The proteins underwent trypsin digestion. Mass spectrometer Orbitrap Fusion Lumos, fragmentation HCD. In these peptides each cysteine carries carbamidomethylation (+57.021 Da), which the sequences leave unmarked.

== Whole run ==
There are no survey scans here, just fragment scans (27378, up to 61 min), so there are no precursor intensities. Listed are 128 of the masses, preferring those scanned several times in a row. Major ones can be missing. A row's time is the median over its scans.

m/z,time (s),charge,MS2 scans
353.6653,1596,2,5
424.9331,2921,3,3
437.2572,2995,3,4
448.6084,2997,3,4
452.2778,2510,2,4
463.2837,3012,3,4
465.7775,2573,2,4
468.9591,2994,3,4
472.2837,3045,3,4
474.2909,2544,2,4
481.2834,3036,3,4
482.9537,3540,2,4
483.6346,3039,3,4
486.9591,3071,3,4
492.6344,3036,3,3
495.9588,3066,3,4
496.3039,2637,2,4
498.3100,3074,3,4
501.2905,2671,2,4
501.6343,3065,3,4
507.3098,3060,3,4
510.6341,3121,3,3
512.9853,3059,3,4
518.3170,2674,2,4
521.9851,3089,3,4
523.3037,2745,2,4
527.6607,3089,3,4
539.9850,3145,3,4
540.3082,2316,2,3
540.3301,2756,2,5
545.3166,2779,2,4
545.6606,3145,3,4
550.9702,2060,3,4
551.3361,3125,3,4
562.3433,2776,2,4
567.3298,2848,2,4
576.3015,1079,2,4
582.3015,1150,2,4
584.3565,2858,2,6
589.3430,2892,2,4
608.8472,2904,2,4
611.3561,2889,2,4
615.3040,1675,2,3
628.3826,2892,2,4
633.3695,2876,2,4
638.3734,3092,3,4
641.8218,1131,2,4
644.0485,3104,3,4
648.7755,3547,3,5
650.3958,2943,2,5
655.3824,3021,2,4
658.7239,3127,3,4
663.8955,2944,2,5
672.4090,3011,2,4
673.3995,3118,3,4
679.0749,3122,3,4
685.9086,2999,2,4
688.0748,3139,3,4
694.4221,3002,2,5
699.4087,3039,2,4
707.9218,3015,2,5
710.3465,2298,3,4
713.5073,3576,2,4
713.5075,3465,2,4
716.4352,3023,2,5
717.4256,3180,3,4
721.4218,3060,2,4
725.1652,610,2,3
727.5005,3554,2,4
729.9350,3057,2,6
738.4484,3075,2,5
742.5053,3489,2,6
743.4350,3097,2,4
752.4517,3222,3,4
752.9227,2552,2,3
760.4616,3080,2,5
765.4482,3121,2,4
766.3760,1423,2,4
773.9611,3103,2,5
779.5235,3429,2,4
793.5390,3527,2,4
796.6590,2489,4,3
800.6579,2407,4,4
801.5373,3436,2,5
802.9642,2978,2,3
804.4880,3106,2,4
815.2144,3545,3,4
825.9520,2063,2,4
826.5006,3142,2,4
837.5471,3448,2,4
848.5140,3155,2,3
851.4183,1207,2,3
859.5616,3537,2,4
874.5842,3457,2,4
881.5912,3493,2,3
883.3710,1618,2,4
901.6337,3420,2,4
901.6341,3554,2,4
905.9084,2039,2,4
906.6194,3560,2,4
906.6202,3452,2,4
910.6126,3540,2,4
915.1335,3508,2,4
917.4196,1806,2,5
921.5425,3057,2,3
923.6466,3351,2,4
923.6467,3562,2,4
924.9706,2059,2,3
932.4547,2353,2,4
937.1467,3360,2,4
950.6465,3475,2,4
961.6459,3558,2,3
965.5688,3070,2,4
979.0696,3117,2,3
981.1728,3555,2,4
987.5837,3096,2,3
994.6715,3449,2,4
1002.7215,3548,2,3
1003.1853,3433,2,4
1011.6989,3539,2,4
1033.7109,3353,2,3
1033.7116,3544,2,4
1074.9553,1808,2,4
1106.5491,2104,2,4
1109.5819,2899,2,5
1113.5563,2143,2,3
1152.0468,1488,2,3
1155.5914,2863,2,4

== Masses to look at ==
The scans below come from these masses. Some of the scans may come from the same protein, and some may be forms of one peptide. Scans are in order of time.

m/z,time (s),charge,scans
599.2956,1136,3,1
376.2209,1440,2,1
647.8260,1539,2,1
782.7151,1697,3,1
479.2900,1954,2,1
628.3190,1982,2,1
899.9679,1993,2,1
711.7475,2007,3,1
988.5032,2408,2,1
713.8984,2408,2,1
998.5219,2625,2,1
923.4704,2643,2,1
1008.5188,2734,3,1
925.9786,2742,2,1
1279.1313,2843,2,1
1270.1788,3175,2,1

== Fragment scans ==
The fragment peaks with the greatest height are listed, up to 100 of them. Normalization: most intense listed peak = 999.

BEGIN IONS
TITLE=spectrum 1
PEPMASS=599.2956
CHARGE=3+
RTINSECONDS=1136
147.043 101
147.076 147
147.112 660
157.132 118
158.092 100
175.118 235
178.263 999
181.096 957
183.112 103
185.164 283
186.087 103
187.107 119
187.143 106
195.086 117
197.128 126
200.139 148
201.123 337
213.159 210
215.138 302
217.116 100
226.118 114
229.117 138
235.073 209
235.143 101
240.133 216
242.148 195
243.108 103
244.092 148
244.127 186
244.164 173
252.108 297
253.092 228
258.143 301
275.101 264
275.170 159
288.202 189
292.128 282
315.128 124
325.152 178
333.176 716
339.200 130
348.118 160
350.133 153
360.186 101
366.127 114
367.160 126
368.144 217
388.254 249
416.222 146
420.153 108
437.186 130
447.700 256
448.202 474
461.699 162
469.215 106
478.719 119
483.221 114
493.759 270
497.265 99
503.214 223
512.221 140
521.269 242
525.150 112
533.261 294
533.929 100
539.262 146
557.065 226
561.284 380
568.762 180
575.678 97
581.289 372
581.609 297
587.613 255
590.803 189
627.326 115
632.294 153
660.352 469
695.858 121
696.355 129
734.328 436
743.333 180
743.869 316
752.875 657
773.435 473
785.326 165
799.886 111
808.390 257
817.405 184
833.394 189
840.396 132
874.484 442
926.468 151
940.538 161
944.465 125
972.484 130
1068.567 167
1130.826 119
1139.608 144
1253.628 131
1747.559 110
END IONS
Best match: YQGGHNAGHTLVIDGEK, almost certain, 99%
Identified fragments:
- 147.112: y1+ +K
- 333.176: y3+ +GE
- 448.202: y4+ +D
- 561.284: y5+ +I
- 660.352: y6+ +V
- 773.435: y7+ +L
- 874.484: y8+ +T
- 1068.567: y10+ +GH
- 1139.608: y11+ +A
- 1253.628: y12+ +N
- 627.326: y12++
- 695.858: y13++ +H
- 752.875: y15++ +GG
- 292.128: b2+ +YQ
- 785.326: b8+
- 461.699: b9++ +H
- 512.221: b10++ +T
- 568.762: b11++ +L
- 258.143: y2-H2O+
- 497.265: y9-H2O++
- 743.869: y15-H2O++
- 808.390: y16-NH3++
- 275.101: b2-NH3+
- 503.214: b10-H2O++
- 243.108: internal-QGG
- 252.108: internal-GGH
- 696.355: y13++ 13C

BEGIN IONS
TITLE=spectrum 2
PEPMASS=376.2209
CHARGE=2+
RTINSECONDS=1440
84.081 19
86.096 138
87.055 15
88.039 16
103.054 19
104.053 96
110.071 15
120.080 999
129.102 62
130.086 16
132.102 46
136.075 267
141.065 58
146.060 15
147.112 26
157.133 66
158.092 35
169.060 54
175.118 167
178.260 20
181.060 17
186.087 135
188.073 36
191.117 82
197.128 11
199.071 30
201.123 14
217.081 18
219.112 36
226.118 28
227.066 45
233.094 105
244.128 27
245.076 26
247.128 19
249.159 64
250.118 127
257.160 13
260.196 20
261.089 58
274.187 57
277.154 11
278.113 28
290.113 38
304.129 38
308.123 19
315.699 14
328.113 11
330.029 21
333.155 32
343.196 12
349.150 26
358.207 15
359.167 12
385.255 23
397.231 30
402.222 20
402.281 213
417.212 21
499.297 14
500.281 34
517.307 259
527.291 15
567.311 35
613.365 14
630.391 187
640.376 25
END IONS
Best match: ALGSYIK, highly likely, 90%
Identified fragments:
- 147.112: y1+ +K
- 260.196: y2+ +I
- 567.311: y5+ +GSY
- 129.102: y1-H2O+
- 130.086: y1-NH3+
- 157.133: a2+
- 84.081: imm K-NH3
- 86.096: imm L/I
- 136.075: imm Y
Likely co-fragmented peptide: FANYIDKVR, charge 3, m/z 375.87; its peaks: y1+ 175.118, b2+ 219.112, y2+ 274.187, b3+ 333.155, y3+ 402.281, y4+ 517.307, y5+ 630.391

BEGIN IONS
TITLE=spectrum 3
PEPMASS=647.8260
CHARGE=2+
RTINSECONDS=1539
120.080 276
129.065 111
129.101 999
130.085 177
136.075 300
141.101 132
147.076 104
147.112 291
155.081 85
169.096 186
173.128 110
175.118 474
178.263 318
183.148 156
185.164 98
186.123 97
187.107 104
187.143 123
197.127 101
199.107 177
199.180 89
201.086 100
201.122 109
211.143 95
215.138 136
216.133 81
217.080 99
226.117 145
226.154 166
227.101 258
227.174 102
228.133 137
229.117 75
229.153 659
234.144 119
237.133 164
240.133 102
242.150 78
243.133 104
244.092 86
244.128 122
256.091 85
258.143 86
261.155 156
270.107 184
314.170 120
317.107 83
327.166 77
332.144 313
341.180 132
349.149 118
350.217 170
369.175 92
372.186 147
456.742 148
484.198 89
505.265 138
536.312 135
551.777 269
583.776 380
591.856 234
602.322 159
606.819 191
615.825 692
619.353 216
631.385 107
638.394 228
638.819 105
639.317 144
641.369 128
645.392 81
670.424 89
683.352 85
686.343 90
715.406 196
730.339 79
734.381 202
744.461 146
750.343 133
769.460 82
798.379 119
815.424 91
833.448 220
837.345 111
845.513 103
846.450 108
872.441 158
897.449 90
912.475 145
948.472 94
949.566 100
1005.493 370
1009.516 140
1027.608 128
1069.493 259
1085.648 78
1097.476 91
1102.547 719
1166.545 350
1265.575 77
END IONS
Best match: KPGDVDM(ox)TIFR, almost certain, 99%
Identified fragments:
- 175.118: y1+ +R
- 536.312: y4+ +TIF
- 683.352: y5+ +M(ox)
- 798.379: y6+ +D
- 897.449: y7+ +V
- 1069.493: y9+ +GD
- 1166.545: y10+ +P
- 583.776: y10++
- 226.154: b2+ +KP
- 619.353: y5-CH4SO+
- 734.381: y6-CH4SO+
- 833.448: y7-CH4SO+
- 948.472: y8-CH4SO+
- 1005.493: y9-CH4SO+
- 1102.547: y10-CH4SO+
- 551.777: y10-CH4SO++
- 240.133: b5-H2O++
- 615.825: prec-CH4SO++
- 638.819: prec-H2O++
- 120.080: imm F
- 639.317: prec-H2O++ 13C

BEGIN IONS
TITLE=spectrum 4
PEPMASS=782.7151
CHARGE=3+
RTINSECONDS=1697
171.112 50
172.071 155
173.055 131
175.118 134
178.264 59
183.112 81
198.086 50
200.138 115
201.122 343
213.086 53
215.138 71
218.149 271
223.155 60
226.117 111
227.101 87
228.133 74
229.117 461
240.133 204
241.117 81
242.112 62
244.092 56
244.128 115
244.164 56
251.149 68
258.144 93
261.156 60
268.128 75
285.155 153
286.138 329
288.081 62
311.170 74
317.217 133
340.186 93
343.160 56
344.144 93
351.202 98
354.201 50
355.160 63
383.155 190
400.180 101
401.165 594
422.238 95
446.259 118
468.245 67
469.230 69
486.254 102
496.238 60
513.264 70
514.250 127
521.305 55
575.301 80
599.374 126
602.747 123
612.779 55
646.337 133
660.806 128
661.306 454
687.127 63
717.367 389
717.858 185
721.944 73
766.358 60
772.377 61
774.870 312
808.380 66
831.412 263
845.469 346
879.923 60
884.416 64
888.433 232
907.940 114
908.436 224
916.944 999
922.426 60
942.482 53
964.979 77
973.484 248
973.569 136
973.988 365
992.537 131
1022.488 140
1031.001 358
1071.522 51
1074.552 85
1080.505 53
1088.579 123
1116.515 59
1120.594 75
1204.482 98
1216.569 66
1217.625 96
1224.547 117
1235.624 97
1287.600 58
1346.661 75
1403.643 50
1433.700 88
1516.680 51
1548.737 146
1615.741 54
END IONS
Best match: GDLDLGNLDSEEDKKAAEEVAK, almost certain, 99%
Identified fragments:
- 218.149: y2+ +AK
- 317.217: y3+ +V
- 446.259: y4+ +E
- 575.301: y5+ +E
- 646.337: y6+ +A
- 717.367: y7+ +A
- 845.469: y8+ +K
- 973.569: y9+ +K
- 1217.625: y11+ +ED
- 1433.700: y13+ +SE
- 1548.737: y14+ +D
- 774.870: y14++
- 831.412: y15++ +L
- 888.433: y16++ +N
- 916.944: y17++ +G
- 973.484: y18++ +L
- 1031.001: y19++ +D
- 173.055: b2+ +GD
- 286.138: b3+ +L
- 401.165: b4+ +D
- 514.250: b5+ +L
- 200.138: y2-H2O+
- 201.122: y2-NH3+
- 766.358: y14-NH3++
- 879.923: y16-NH3++
- 907.940: y17-H2O++
- 908.436: y17-NH3++
- 964.979: y18-NH3++
- 1022.488: y19-NH3++
- 268.128: b3-H2O+
- 383.155: b4-H2O+
- 496.238: b5-H2O+
- 258.144: a3+
- 486.254: a5+
- 171.112: internal-LG
- 172.071: internal-GN
- 228.133: internal-NL
- 229.117: internal-DL
- 244.128: internal-DK
- 285.155: internal-LGN
- 343.160: internal-NLD
- 344.144: internal-DLD
- 400.180: internal-DLGN
- 973.988: y18++ 13C

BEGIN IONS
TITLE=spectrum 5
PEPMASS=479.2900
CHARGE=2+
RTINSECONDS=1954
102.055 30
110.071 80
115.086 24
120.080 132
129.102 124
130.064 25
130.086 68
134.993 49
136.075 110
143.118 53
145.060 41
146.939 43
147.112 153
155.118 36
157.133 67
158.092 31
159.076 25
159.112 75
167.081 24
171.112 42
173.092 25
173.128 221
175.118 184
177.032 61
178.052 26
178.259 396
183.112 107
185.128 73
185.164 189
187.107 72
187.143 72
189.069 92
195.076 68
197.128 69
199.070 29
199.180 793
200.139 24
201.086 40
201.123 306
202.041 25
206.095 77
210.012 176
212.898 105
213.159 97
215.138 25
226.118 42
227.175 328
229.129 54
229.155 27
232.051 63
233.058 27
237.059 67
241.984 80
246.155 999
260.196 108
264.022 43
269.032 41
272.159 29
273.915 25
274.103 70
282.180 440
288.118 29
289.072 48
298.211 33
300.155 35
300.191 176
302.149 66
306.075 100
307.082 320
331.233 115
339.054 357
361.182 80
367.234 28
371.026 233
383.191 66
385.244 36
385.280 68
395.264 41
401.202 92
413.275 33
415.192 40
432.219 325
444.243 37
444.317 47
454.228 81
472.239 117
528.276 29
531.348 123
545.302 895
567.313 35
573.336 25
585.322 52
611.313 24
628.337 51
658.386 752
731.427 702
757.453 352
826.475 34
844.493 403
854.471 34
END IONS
Best match: LSVILADAR, almost certain, 99%
Identified fragments:
- 175.118: y1+ +R
- 246.155: y2+ +A
- 361.182: y3+ +D
- 432.219: y4+ +A
- 545.302: y5+ +L
- 658.386: y6+ +I
- 757.453: y7+ +V
- 844.493: y8+ +S
- 201.123: b2+ +LS
- 300.191: b3+ +V
- 413.275: b4+ +I
- 158.092: y1-NH3+
- 229.129: y2-NH3+
- 415.192: y4-NH3+
- 528.276: y5-NH3+
- 826.475: y8-H2O+
- 183.112: b2-H2O+
- 282.180: b3-H2O+
- 395.264: b4-H2O+
- 173.128: a2+
- 385.280: a4+
- 157.133: internal-LA-CO
- 159.112: internal-SV-CO
- 185.128: internal-LA
- 185.164: internal-VI-CO
- 187.107: internal-SV
- 199.180: internal-IL-CO
- 213.159: internal-VI
- 227.175: internal-IL
- 298.211: internal-ILA
- 300.155: internal-LAD

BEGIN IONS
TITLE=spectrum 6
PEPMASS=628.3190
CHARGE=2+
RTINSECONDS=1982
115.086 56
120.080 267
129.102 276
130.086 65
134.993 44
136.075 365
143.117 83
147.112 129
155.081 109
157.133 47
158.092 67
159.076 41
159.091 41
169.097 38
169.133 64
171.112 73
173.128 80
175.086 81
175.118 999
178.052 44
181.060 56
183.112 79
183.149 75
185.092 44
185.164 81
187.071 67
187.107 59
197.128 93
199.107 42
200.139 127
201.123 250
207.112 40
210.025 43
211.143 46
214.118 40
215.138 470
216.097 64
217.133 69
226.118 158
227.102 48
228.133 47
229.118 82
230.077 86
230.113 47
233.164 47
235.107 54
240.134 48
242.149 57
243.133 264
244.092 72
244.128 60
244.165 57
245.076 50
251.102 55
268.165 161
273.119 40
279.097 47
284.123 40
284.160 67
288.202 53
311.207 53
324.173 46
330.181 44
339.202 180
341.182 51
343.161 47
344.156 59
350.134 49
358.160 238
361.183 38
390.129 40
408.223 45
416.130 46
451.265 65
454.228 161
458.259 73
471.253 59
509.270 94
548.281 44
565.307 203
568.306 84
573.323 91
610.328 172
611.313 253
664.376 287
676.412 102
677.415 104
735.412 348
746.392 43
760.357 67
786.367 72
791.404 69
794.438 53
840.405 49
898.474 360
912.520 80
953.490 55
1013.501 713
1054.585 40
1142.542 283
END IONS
Best match: IEDYAVNYLR, almost certain, 99%
Identified fragments:
- 175.118: y1+ +R
- 288.202: y2+ +L
- 451.265: y3+ +Y
- 565.307: y4+ +N
- 664.376: y5+ +V
- 735.412: y6+ +A
- 898.474: y7+ +Y
- 1013.501: y8+ +D
- 1142.542: y9+ +E
- 243.133: b2+ +IE
- 358.160: b3+ +D
- 158.092: y1-NH3+
- 548.281: y4-NH3+
- 215.138: a2+
- 143.117: internal-AV-CO
- 171.112: internal-AV
- 207.112: internal-YA-CO
- 214.118: internal-VN
- 235.107: internal-YA
- 245.076: internal-ED
- 251.102: internal-DY-CO
- 279.097: internal-DY
- 350.134: internal-DYA
- 136.075: imm Y

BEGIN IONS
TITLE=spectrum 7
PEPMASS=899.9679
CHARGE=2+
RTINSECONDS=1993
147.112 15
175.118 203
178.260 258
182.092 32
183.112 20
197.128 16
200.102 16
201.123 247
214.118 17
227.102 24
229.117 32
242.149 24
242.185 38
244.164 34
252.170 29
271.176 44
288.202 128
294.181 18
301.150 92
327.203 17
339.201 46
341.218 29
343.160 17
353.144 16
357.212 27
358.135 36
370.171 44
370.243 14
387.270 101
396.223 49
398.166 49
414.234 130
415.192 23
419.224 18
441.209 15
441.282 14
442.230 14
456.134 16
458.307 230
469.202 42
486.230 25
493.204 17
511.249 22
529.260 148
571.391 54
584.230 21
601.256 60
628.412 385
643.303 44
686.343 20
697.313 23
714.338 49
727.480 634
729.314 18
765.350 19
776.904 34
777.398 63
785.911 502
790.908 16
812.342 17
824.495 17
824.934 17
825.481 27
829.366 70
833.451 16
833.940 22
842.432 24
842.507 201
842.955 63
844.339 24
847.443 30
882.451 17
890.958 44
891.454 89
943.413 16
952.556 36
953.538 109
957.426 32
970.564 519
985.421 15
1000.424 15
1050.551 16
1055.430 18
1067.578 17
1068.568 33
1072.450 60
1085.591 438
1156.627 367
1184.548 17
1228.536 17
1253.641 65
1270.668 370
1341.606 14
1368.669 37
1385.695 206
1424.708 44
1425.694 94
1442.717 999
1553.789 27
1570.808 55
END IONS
Best match: DLKGDNADQDVGIAVLR, almost certain, 99%
Identified fragments:
- 175.118: y1+ +R
- 288.202: y2+ +L
- 387.270: y3+ +V
- 458.307: y4+ +A
- 571.391: y5+ +I
- 628.412: y6+ +G
- 727.480: y7+ +V
- 842.507: y8+ +D
- 970.564: y9+ +Q
- 1085.591: y10+ +D
- 1156.627: y11+ +A
- 1270.668: y12+ +N
- 1385.695: y13+ +D
- 1442.717: y14+ +G
- 1570.808: y15+ +K
- 785.911: y15++
- 229.117: b2+ +DL
- 357.212: b3+ +K
- 414.234: b4+ +G
- 529.260: b5+ +D
- 643.303: b6+ +N
- 714.338: b7+ +A
- 829.366: b8+ +D
- 957.426: b9+ +Q
- 1072.450: b10+ +D
- 1228.536: b12+ +VG
- 271.176: y2-NH3+
- 370.243: y3-NH3+
- 441.282: y4-NH3+
- 824.495: y8-H2O+
- 825.481: y8-NH3+
- 952.556: y9-H2O+
- 953.538: y9-NH3+
- 1067.578: y10-H2O+
- 1068.568: y10-NH3+
- 1253.641: y12-NH3+
- 1368.669: y13-NH3+
- 1424.708: y14-H2O+
- 1425.694: y14-NH3+
- 1553.789: y15-NH3+
- 776.904: y15-H2O++
- 777.398: y15-NH3++
- 833.451: y16-H2O++
- 833.940: y16-NH3++
- 339.201: b3-H2O+
- 396.223: b4-H2O+
- 511.249: b5-H2O+
- 697.313: b7-NH3+
- 812.342: b8-NH3+
- 1055.430: b10-NH3+
- 201.123: a2+
- 686.343: a7+
- 890.958: prec-H2O++
- 891.454: prec-NH3++
- 242.149: internal-GIA
- 242.185: internal-LK
- 301.150: internal-KGD
- 341.218: internal-VGIA
- 343.160: internal-QDV
- 358.135: internal-GDNA
- 415.192: internal-KGDN

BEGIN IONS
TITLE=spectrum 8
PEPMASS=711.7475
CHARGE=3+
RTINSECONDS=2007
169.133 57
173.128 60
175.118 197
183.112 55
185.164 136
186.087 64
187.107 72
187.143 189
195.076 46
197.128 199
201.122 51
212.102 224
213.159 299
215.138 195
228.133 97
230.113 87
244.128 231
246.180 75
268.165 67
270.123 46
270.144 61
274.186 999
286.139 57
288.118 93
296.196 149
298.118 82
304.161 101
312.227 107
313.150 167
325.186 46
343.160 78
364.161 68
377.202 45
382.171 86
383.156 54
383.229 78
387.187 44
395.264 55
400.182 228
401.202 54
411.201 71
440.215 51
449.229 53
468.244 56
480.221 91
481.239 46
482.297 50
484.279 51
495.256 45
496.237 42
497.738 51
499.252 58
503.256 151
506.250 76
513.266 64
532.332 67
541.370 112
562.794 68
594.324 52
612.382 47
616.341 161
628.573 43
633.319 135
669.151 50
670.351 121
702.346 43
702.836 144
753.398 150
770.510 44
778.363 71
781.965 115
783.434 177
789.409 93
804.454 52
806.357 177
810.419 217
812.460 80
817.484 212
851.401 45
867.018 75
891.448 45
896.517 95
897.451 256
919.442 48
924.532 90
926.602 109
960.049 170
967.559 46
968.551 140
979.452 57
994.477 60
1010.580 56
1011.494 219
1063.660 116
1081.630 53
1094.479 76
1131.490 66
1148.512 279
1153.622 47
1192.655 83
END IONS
Best match: LTADVAGDLTLHGVTKPVVVK, almost certain, 99%
Identified fragments:
- 246.180: y2+ +VK
- 173.128: y3++ +V
- 541.370: y5+ +PV
- 770.510: y7+ +TK
- 926.602: y9+ +GV
- 1063.660: y10+ +H
- 532.332: y10++
- 781.965: y15++
- 817.484: y16++ +A
- 867.018: y17++ +V
- 924.532: y18++ +D
- 960.049: y19++ +A
- 1010.580: y20++ +T
- 215.138: b2+ +LT
- 401.202: b4+ +AD
- 197.128: b2-H2O+
- 268.165: b3-H2O+
- 187.143: a2+
Likely co-fragmented peptide: VNELGVAEPLVQR, charge 2, m/z 712.40; its peaks: y1+ 175.118, b3+ 343.160, b5+ 513.266, y5+ 612.382, y7+ 812.460, y9+ 968.551, y10+ 1081.630

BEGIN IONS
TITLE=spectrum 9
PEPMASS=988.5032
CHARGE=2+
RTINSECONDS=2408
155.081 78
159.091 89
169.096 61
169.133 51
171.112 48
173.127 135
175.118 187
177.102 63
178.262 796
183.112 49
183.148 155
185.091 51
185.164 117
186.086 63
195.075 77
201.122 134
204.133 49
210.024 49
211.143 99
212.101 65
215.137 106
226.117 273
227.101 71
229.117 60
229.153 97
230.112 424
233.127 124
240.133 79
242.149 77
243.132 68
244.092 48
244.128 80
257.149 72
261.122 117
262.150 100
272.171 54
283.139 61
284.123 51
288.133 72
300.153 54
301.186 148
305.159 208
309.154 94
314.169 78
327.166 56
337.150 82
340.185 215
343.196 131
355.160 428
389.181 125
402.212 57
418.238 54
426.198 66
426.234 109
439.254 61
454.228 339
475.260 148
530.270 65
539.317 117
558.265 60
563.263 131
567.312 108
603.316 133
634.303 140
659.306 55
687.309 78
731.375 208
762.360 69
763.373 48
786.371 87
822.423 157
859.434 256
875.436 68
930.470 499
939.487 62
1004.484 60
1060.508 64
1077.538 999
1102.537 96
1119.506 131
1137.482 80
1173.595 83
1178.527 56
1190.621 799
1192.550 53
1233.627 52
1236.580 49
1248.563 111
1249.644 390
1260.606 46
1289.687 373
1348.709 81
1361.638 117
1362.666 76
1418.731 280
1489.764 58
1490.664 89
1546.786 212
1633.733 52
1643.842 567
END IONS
Best match: AGGFPGAEVIFAQQQGGVSR, almost certain, 99%
Identified fragments:
- 175.118: y1+ +R
- 262.150: y2+ +S
- 418.238: y4+ +GV
- 475.260: y5+ +G
- 603.316: y6+ +Q
- 731.375: y7+ +Q
- 859.434: y8+ +Q
- 930.470: y9+ +A
- 1077.538: y10+ +F
- 1190.621: y11+ +I
- 1289.687: y12+ +V
- 1418.731: y13+ +E
- 1489.764: y14+ +A
- 1546.786: y15+ +G
- 1643.842: y16+ +P
- 822.423: y16++
- 186.086: b3+ +AGG
- 558.265: b7+
- 687.309: b8+ +E
- 786.371: b9+ +V
- 1060.508: y10-NH3+
- 530.270: y10-H2O++
- 1173.595: y11-NH3+
- 659.306: a8+
- 226.117: internal-PGA
- 244.128: internal-GVS
- 300.153: internal-AEV
- 355.160: internal-PGAE
- 454.228: internal-PGAEV
- 567.312: internal-PGAEVI

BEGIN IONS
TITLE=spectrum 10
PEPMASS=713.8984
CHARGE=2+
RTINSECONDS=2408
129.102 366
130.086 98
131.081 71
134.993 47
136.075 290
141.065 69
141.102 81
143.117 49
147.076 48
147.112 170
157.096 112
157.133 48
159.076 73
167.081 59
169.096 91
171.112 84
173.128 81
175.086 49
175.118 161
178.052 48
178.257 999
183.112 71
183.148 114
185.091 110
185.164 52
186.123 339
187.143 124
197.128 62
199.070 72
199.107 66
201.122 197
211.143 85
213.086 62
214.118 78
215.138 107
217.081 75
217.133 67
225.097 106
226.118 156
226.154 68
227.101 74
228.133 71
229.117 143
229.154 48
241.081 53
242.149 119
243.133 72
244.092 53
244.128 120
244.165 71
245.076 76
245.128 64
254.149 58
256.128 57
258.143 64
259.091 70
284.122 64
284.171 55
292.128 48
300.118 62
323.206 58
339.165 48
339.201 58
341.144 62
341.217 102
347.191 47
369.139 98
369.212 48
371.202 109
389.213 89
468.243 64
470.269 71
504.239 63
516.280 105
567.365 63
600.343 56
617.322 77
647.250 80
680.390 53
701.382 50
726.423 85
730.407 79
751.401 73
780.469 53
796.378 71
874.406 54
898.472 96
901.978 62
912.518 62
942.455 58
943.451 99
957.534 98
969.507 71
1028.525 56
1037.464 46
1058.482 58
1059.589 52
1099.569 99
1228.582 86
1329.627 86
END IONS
Best match: EVLQNLLLDGANK, highly likely, 90%
Identified fragments:
- 147.112: y1+ +K
- 389.213: y4+ +GAN
- 504.239: y5+ +D
- 617.322: y6+ +L
- 730.407: y7+ +L
- 957.534: y9+ +NL
- 229.117: b2+ +EV
- 129.102: y1-H2O+
- 130.086: y1-NH3+
- 244.128: y2-NH3+
- 371.202: y4-H2O+
- 201.122: a2+

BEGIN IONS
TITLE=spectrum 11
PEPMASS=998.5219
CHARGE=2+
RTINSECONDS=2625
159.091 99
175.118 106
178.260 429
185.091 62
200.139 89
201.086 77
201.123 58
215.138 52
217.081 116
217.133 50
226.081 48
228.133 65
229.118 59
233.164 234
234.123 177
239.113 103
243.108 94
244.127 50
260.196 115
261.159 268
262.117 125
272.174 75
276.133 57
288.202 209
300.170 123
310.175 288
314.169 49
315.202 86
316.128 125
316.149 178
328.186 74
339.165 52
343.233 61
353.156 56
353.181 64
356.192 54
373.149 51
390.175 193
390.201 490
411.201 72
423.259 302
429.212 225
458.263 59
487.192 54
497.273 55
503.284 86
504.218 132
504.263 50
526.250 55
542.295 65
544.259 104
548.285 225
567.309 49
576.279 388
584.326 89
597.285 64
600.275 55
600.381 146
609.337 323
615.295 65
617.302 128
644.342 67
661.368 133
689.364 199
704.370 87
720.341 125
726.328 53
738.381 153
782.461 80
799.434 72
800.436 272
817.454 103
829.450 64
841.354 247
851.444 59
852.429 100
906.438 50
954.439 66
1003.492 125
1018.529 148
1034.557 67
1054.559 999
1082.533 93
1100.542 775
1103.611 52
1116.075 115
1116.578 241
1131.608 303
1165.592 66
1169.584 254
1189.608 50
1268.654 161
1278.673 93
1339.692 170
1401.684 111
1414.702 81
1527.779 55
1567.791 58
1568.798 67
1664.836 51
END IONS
Best match: TDVLDLAVDPQGGDIAQLR, almost certain, 99%
Identified fragments:
- 175.118: y1+ +R
- 288.202: y2+ +L
- 600.381: y5+ +IAQ
- 829.450: y8+ +GGD
- 1054.559: y10+ +PQ
- 1169.584: y11+ +D
- 1268.654: y12+ +V
- 1339.692: y13+ +A
- 1567.791: y15+ +DL
- 217.081: b2+ +TD
- 316.149: b3+ +V
- 544.259: b5+ +LD
- 526.250: b5-H2O+
- 1568.798: y15+ 13C

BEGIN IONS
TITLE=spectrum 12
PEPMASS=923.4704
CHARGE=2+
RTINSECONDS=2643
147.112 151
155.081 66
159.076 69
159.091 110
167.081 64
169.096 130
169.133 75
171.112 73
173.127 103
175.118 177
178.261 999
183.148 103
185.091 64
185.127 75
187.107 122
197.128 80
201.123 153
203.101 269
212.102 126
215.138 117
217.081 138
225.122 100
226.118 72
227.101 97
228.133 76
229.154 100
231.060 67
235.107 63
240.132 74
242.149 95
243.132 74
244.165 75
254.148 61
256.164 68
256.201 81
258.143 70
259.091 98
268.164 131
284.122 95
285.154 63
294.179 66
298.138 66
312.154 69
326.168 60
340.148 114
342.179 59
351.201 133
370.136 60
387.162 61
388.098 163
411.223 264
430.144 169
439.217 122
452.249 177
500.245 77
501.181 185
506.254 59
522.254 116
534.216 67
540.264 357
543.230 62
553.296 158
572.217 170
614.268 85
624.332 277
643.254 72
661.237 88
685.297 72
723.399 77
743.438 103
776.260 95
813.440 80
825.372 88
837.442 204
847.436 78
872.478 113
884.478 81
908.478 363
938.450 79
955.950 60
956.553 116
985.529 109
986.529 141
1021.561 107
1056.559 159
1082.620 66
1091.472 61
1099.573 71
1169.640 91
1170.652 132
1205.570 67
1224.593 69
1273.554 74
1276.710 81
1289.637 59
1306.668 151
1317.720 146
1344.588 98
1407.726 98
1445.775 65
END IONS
Best match: (pyro)-QLDVTGNNIANVATTGFK, almost certain, 99%
Identified fragments:
- 147.112: y1+ +K
- 294.179: y2+ +F
- 351.201: y3+ +G
- 452.249: y4+ +T
- 553.296: y5+ +T
- 624.332: y6+ +A
- 723.399: y7+ +V
- 837.442: y8+ +N
- 908.478: y9+ +A
- 1021.561: y10+ +I
- 1306.668: y13+ +GNN
- 1407.726: y14+ +T
- 225.122: b2+ +(pyro)-QL
- 340.148: b3+ +D
- 439.217: b4+ +V
- 540.264: b5+ +T
- 825.372: b8+ +GNN
- 938.450: b9+ +I
- 1289.637: y13-NH3+
- 522.254: b5-H2O+
- 1205.570: b12-NH3+
- 197.128: a2+
- 312.154: a3+
- 411.223: a4+
- 240.132: internal-VTG-H2O
- 258.143: internal-VTG
- 285.154: internal-ANV
- 387.162: internal-TGNN

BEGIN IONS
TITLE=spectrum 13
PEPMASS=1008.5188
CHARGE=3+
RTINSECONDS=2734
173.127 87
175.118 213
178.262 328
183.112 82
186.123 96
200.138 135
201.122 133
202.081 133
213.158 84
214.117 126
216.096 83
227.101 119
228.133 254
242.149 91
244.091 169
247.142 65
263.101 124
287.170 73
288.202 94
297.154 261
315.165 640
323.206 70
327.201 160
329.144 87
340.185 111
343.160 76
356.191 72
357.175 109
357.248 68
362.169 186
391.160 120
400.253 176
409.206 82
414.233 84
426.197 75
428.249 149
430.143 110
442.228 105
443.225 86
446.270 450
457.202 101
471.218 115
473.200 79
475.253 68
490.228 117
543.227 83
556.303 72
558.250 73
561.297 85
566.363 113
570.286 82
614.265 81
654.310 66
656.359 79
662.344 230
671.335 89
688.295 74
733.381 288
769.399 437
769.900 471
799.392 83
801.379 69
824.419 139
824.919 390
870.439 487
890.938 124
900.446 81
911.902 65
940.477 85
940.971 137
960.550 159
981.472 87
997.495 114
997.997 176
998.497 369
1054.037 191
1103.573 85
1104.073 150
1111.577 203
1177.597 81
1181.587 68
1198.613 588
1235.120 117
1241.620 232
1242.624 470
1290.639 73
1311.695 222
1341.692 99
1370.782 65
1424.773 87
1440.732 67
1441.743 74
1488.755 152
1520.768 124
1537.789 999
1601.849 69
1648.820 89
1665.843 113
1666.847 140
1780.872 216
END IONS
Best match: ISNLQDFVLNVDQPEISLQHATDSALR, almost certain, 99%
Identified fragments:
- 175.118: y1+ +R
- 288.202: y2+ +L
- 446.270: y4+ +SA
- 561.297: y5+ +D
- 662.344: y6+ +T
- 733.381: y7+ +A
- 870.439: y8+ +H
- 998.497: y9+ +Q
- 1111.577: y10+ +L
- 1198.613: y11+ +S
- 1311.695: y12+ +I
- 1440.732: y13+ +E
- 1537.789: y14+ +P
- 769.399: y14++
- 1665.843: y15+ +Q
- 1780.872: y16+ +D
- 890.938: y16++
- 940.477: y17++ +V
- 997.495: y18++ +N
- 1054.037: y19++ +L
- 1103.573: y20++ +V
- 201.122: b2+ +IS
- 315.165: b3+ +N
- 428.249: b4+ +L
- 556.303: b5+ +Q
- 671.335: b6+ +D
- 981.472: y9-NH3+
- 1520.768: y14-NH3+
- 1648.820: y15-NH3+
- 824.419: y15-H2O++
- 824.919: y15-NH3++
- 183.112: b2-H2O+
- 297.154: b3-H2O+
- 654.310: b6-NH3+
- 801.379: b7-NH3+
- 900.446: b8-NH3+
- 173.127: a2+
- 287.170: a3+
- 400.253: a4+
- 186.123: internal-NV-CO
- 200.138: internal-NL-CO
- 202.081: internal-SN
- 213.158: internal-VL
- 214.117: internal-NV
- 216.096: internal-QD-CO
- 227.101: internal-PE
- 228.133: internal-NL
- 242.149: internal-LQ
- 244.091: internal-QD
- 247.142: internal-FV
- 263.101: internal-DF
- 327.201: internal-VLN
- 329.144: internal-NVD
- 340.185: internal-PEI
- 343.160: internal-VDQ
- 356.191: internal-NLQ
- 357.175: internal-LQD
- 362.169: internal-DFV
- 391.160: internal-QDF
- 442.228: internal-LNVD
- 443.225: internal-SNLQ
- 457.202: internal-NVDQ
- 471.218: internal-NLQD
- 475.253: internal-DFVL
- 490.228: internal-QDFV
- 769.900: y14++ 13C
- 940.971: y17++ 13C
- 997.997: y18++ 13C
- 1104.073: y20++ 13C
- 1441.743: y13+ 13C
- 1666.847: y15+ 13C

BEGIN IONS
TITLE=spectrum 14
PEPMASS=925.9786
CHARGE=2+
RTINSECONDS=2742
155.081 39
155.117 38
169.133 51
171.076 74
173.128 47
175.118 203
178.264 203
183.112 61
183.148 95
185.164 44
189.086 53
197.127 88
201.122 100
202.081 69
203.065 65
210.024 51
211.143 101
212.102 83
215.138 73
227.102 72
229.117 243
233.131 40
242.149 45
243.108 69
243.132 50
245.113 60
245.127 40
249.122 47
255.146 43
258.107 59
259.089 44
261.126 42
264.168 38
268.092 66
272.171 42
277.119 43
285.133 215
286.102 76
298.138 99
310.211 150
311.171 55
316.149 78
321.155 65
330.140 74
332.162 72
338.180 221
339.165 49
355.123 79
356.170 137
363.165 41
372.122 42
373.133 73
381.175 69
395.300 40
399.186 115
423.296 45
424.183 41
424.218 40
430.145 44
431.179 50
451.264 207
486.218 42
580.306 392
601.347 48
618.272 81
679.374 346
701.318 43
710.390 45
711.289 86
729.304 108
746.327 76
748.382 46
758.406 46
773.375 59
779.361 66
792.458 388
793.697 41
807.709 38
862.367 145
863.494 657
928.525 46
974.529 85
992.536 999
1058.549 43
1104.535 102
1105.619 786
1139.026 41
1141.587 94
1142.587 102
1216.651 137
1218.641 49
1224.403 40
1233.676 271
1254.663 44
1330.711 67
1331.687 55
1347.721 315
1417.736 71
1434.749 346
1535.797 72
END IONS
Best match: IDSTSNQLEALVEIYR, almost certain, 99%
Identified fragments:
- 175.118: y1+ +R
- 338.180: y2+ +Y
- 451.264: y3+ +I
- 580.306: y4+ +E
- 679.374: y5+ +V
- 792.458: y6+ +L
- 863.494: y7+ +A
- 992.536: y8+ +E
- 1105.619: y9+ +L
- 1233.676: y10+ +Q
- 1347.721: y11+ +N
- 1434.749: y12+ +S
- 1535.797: y13+ +T
- 229.117: b2+ +ID
- 316.149: b3+ +S
- 618.272: b6+ +TSN
- 746.327: b7+ +Q
- 321.155: y2-NH3+
- 974.529: y8-H2O+
- 1216.651: y10-NH3+
- 1417.736: y12-NH3+
- 298.138: b3-H2O+
- 399.186: b4-H2O+
- 486.218: b5-H2O+
- 729.304: b7-NH3+
- 201.122: a2+
- 171.076: internal-ST-H2O
- 189.086: internal-ST
- 202.081: internal-SN
- 203.065: internal-DS
- 215.138: internal-LE-CO
- 242.149: internal-QL
- 243.108: internal-NQ
- 243.132: internal-LE
- 330.140: internal-SNQ

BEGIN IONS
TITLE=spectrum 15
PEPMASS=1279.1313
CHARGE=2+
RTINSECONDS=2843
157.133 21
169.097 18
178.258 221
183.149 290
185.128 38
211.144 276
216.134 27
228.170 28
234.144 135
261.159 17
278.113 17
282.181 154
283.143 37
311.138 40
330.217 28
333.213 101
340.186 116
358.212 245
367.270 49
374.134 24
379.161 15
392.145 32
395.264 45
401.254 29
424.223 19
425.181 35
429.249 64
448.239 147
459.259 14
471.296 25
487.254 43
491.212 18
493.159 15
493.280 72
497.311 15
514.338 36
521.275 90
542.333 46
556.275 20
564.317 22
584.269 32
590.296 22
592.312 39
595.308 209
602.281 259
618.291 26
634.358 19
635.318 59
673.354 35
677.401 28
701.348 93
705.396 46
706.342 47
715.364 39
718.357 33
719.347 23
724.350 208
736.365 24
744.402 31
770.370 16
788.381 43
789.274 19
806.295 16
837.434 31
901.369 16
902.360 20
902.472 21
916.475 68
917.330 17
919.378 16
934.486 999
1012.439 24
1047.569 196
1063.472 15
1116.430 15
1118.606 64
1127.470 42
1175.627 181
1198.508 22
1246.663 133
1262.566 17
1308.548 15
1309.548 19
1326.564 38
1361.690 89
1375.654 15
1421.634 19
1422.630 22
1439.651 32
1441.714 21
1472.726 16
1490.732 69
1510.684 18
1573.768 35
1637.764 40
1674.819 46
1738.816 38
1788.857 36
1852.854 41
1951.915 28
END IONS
Best match: IAPIFYNTM(ox)EDAGALPIEFDVSK, almost certain, 99%
Identified fragments:
- 234.144: y2+ +SK
- 333.213: y3+ +V
- 448.239: y4+ +D
- 595.308: y5+ +F
- 724.350: y6+ +E
- 837.434: y7+ +I
- 934.486: y8+ +P
- 1047.569: y9+ +L
- 1118.606: y10+ +A
- 1175.627: y11+ +G
- 1246.663: y12+ +A
- 1361.690: y13+ +D
- 1490.732: y14+ +E
- 1637.764: y15+ +M(ox)
- 1738.816: y16+ +T
- 1852.854: y17+ +N
- 185.128: b2+ +IA
- 282.181: b3+ +P
- 395.264: b4+ +I
- 542.333: b5+ +F
- 705.396: b6+ +Y
- 1439.651: b13+
- 1510.684: b14+ +A
- 216.134: y2-H2O+
- 706.342: y6-H2O+
- 916.475: y8-H2O+
- 1472.726: y14-H2O+
- 1573.768: y15-CH4SO+
- 1674.819: y16-CH4SO+
- 1788.857: y17-CH4SO+
- 1951.915: y18-CH4SO+
- 902.472: b8-H2O+
- 1375.654: b13-CH4SO+
- 1421.634: b13-H2O+
- 1422.630: b13-NH3+
- 157.133: a2+
- 367.270: a4+
- 514.338: a5+
- 677.401: a6+
- 169.097: internal-AP
- 183.149: internal-PI-CO
- 211.144: internal-PI
- 261.159: internal-IF
- 278.113: internal-YN
- 283.143: internal-FY-CO
- 311.138: internal-FY
- 340.186: internal-PIE
- 358.212: internal-PIF
- 374.134: internal-EFD-H2O
- 379.161: internal-YNT
- 392.145: internal-EFD
- 424.223: internal-IFY
- 425.181: internal-FYN
- 429.249: internal-APIF
- 487.254: internal-PIEF
- 491.212: internal-EFDV
- 493.159: internal-TM(ox)ED
- 521.275: internal-PIFY
- 602.281: internal-PIEFD
- 635.318: internal-PIFYN
- 701.348: internal-PIEFDV
- 736.365: internal-PIFYNT

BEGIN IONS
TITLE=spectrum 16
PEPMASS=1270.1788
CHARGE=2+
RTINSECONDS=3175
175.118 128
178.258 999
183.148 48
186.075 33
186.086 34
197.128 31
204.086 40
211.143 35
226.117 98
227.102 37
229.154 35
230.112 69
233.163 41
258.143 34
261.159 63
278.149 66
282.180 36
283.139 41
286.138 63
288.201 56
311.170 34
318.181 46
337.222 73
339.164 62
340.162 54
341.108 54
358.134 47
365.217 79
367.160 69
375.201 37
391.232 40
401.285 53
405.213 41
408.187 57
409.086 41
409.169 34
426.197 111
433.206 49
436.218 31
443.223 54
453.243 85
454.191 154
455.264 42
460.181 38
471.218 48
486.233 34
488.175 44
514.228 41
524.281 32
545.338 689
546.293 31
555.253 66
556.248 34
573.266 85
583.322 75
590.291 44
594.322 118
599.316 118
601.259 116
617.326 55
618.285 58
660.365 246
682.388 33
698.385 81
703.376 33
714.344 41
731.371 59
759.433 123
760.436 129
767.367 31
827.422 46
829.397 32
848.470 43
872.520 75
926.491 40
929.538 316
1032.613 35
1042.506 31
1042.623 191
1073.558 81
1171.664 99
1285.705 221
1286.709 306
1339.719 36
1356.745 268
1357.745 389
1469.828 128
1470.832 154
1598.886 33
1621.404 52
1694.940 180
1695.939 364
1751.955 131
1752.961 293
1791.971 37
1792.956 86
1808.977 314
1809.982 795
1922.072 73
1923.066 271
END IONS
Best match: NAN(deam)GLFLGGPQLANELGLVDGSLLR, highly likely, 95%
Identified fragments:
- 175.118: y1+ +R
- 288.201: y2+ +L
- 401.285: y3+ +L
- 545.338: y5+ +GS
- 660.365: y6+ +D
- 759.433: y7+ +V
- 872.520: y8+ +L
- 929.538: y9+ +G
- 1042.623: y10+ +L
- 1171.664: y11+ +E
- 1285.705: y12+ +N
- 1356.745: y13+ +A
- 1469.828: y14+ +L
- 1694.940: y16+ +PQ
- 1751.955: y17+ +G
- 1808.977: y18+ +G
- 1922.072: y19+ +L
- 186.086: b2+ +NA
- 358.134: b4+ +N(deam)G
- 471.218: b5+ +L
- 618.285: b6+ +F
- 731.371: b7+ +L
- 1339.719: y13-NH3+
- 341.108: b4-NH3+
- 454.191: b5-NH3+
- 601.259: b6-NH3+
- 714.344: b7-NH3+
- 443.223: a5+
- 590.291: a6+
- 703.376: a7+
- 258.143: internal-GSL
- 283.139: internal-GPQ
- 286.138: internal-N(deam)GL
- 318.181: internal-GLF
- 340.162: internal-GGPQ
- 375.201: internal-FLGG
- 433.206: internal-N(deam)GLF
- 524.281: internal-PQLAN
- 1286.709: y12+ 13C
- 1357.745: y13+ 13C
- 1470.832: y14+ 13C
- 1695.939: y16+ 13C

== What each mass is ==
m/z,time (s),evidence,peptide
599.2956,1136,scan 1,YQGGHNAGHTLVIDGEK
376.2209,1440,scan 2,ALGSYIK
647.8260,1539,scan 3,KPGDVDM(ox)TIFR
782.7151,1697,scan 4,GDLDLGNLDSEEDKKAAEEVAK
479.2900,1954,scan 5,LSVILADAR
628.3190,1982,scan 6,IEDYAVNYLR
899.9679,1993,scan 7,DLKGDNADQDVGIAVLR
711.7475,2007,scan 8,LTADVAGDLTLHGVTKPVVVK
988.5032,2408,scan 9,AGGFPGAEVIFAQQQGGVSR
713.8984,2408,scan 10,EVLQNLLLDGANK
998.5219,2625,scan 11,TDVLDLAVDPQGGDIAQLR
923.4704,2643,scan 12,(pyro)-QLDVTGNNIANVATTGFK
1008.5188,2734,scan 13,ISNLQDFVLNVDQPEISLQHATDSALR
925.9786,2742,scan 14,IDSTSNQLEALVEIYR
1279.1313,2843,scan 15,IAPIFYNTM(ox)EDAGALPIEFDVSK
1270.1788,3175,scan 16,NAN(deam)GLFLGGPQLANELGLVDGSLLR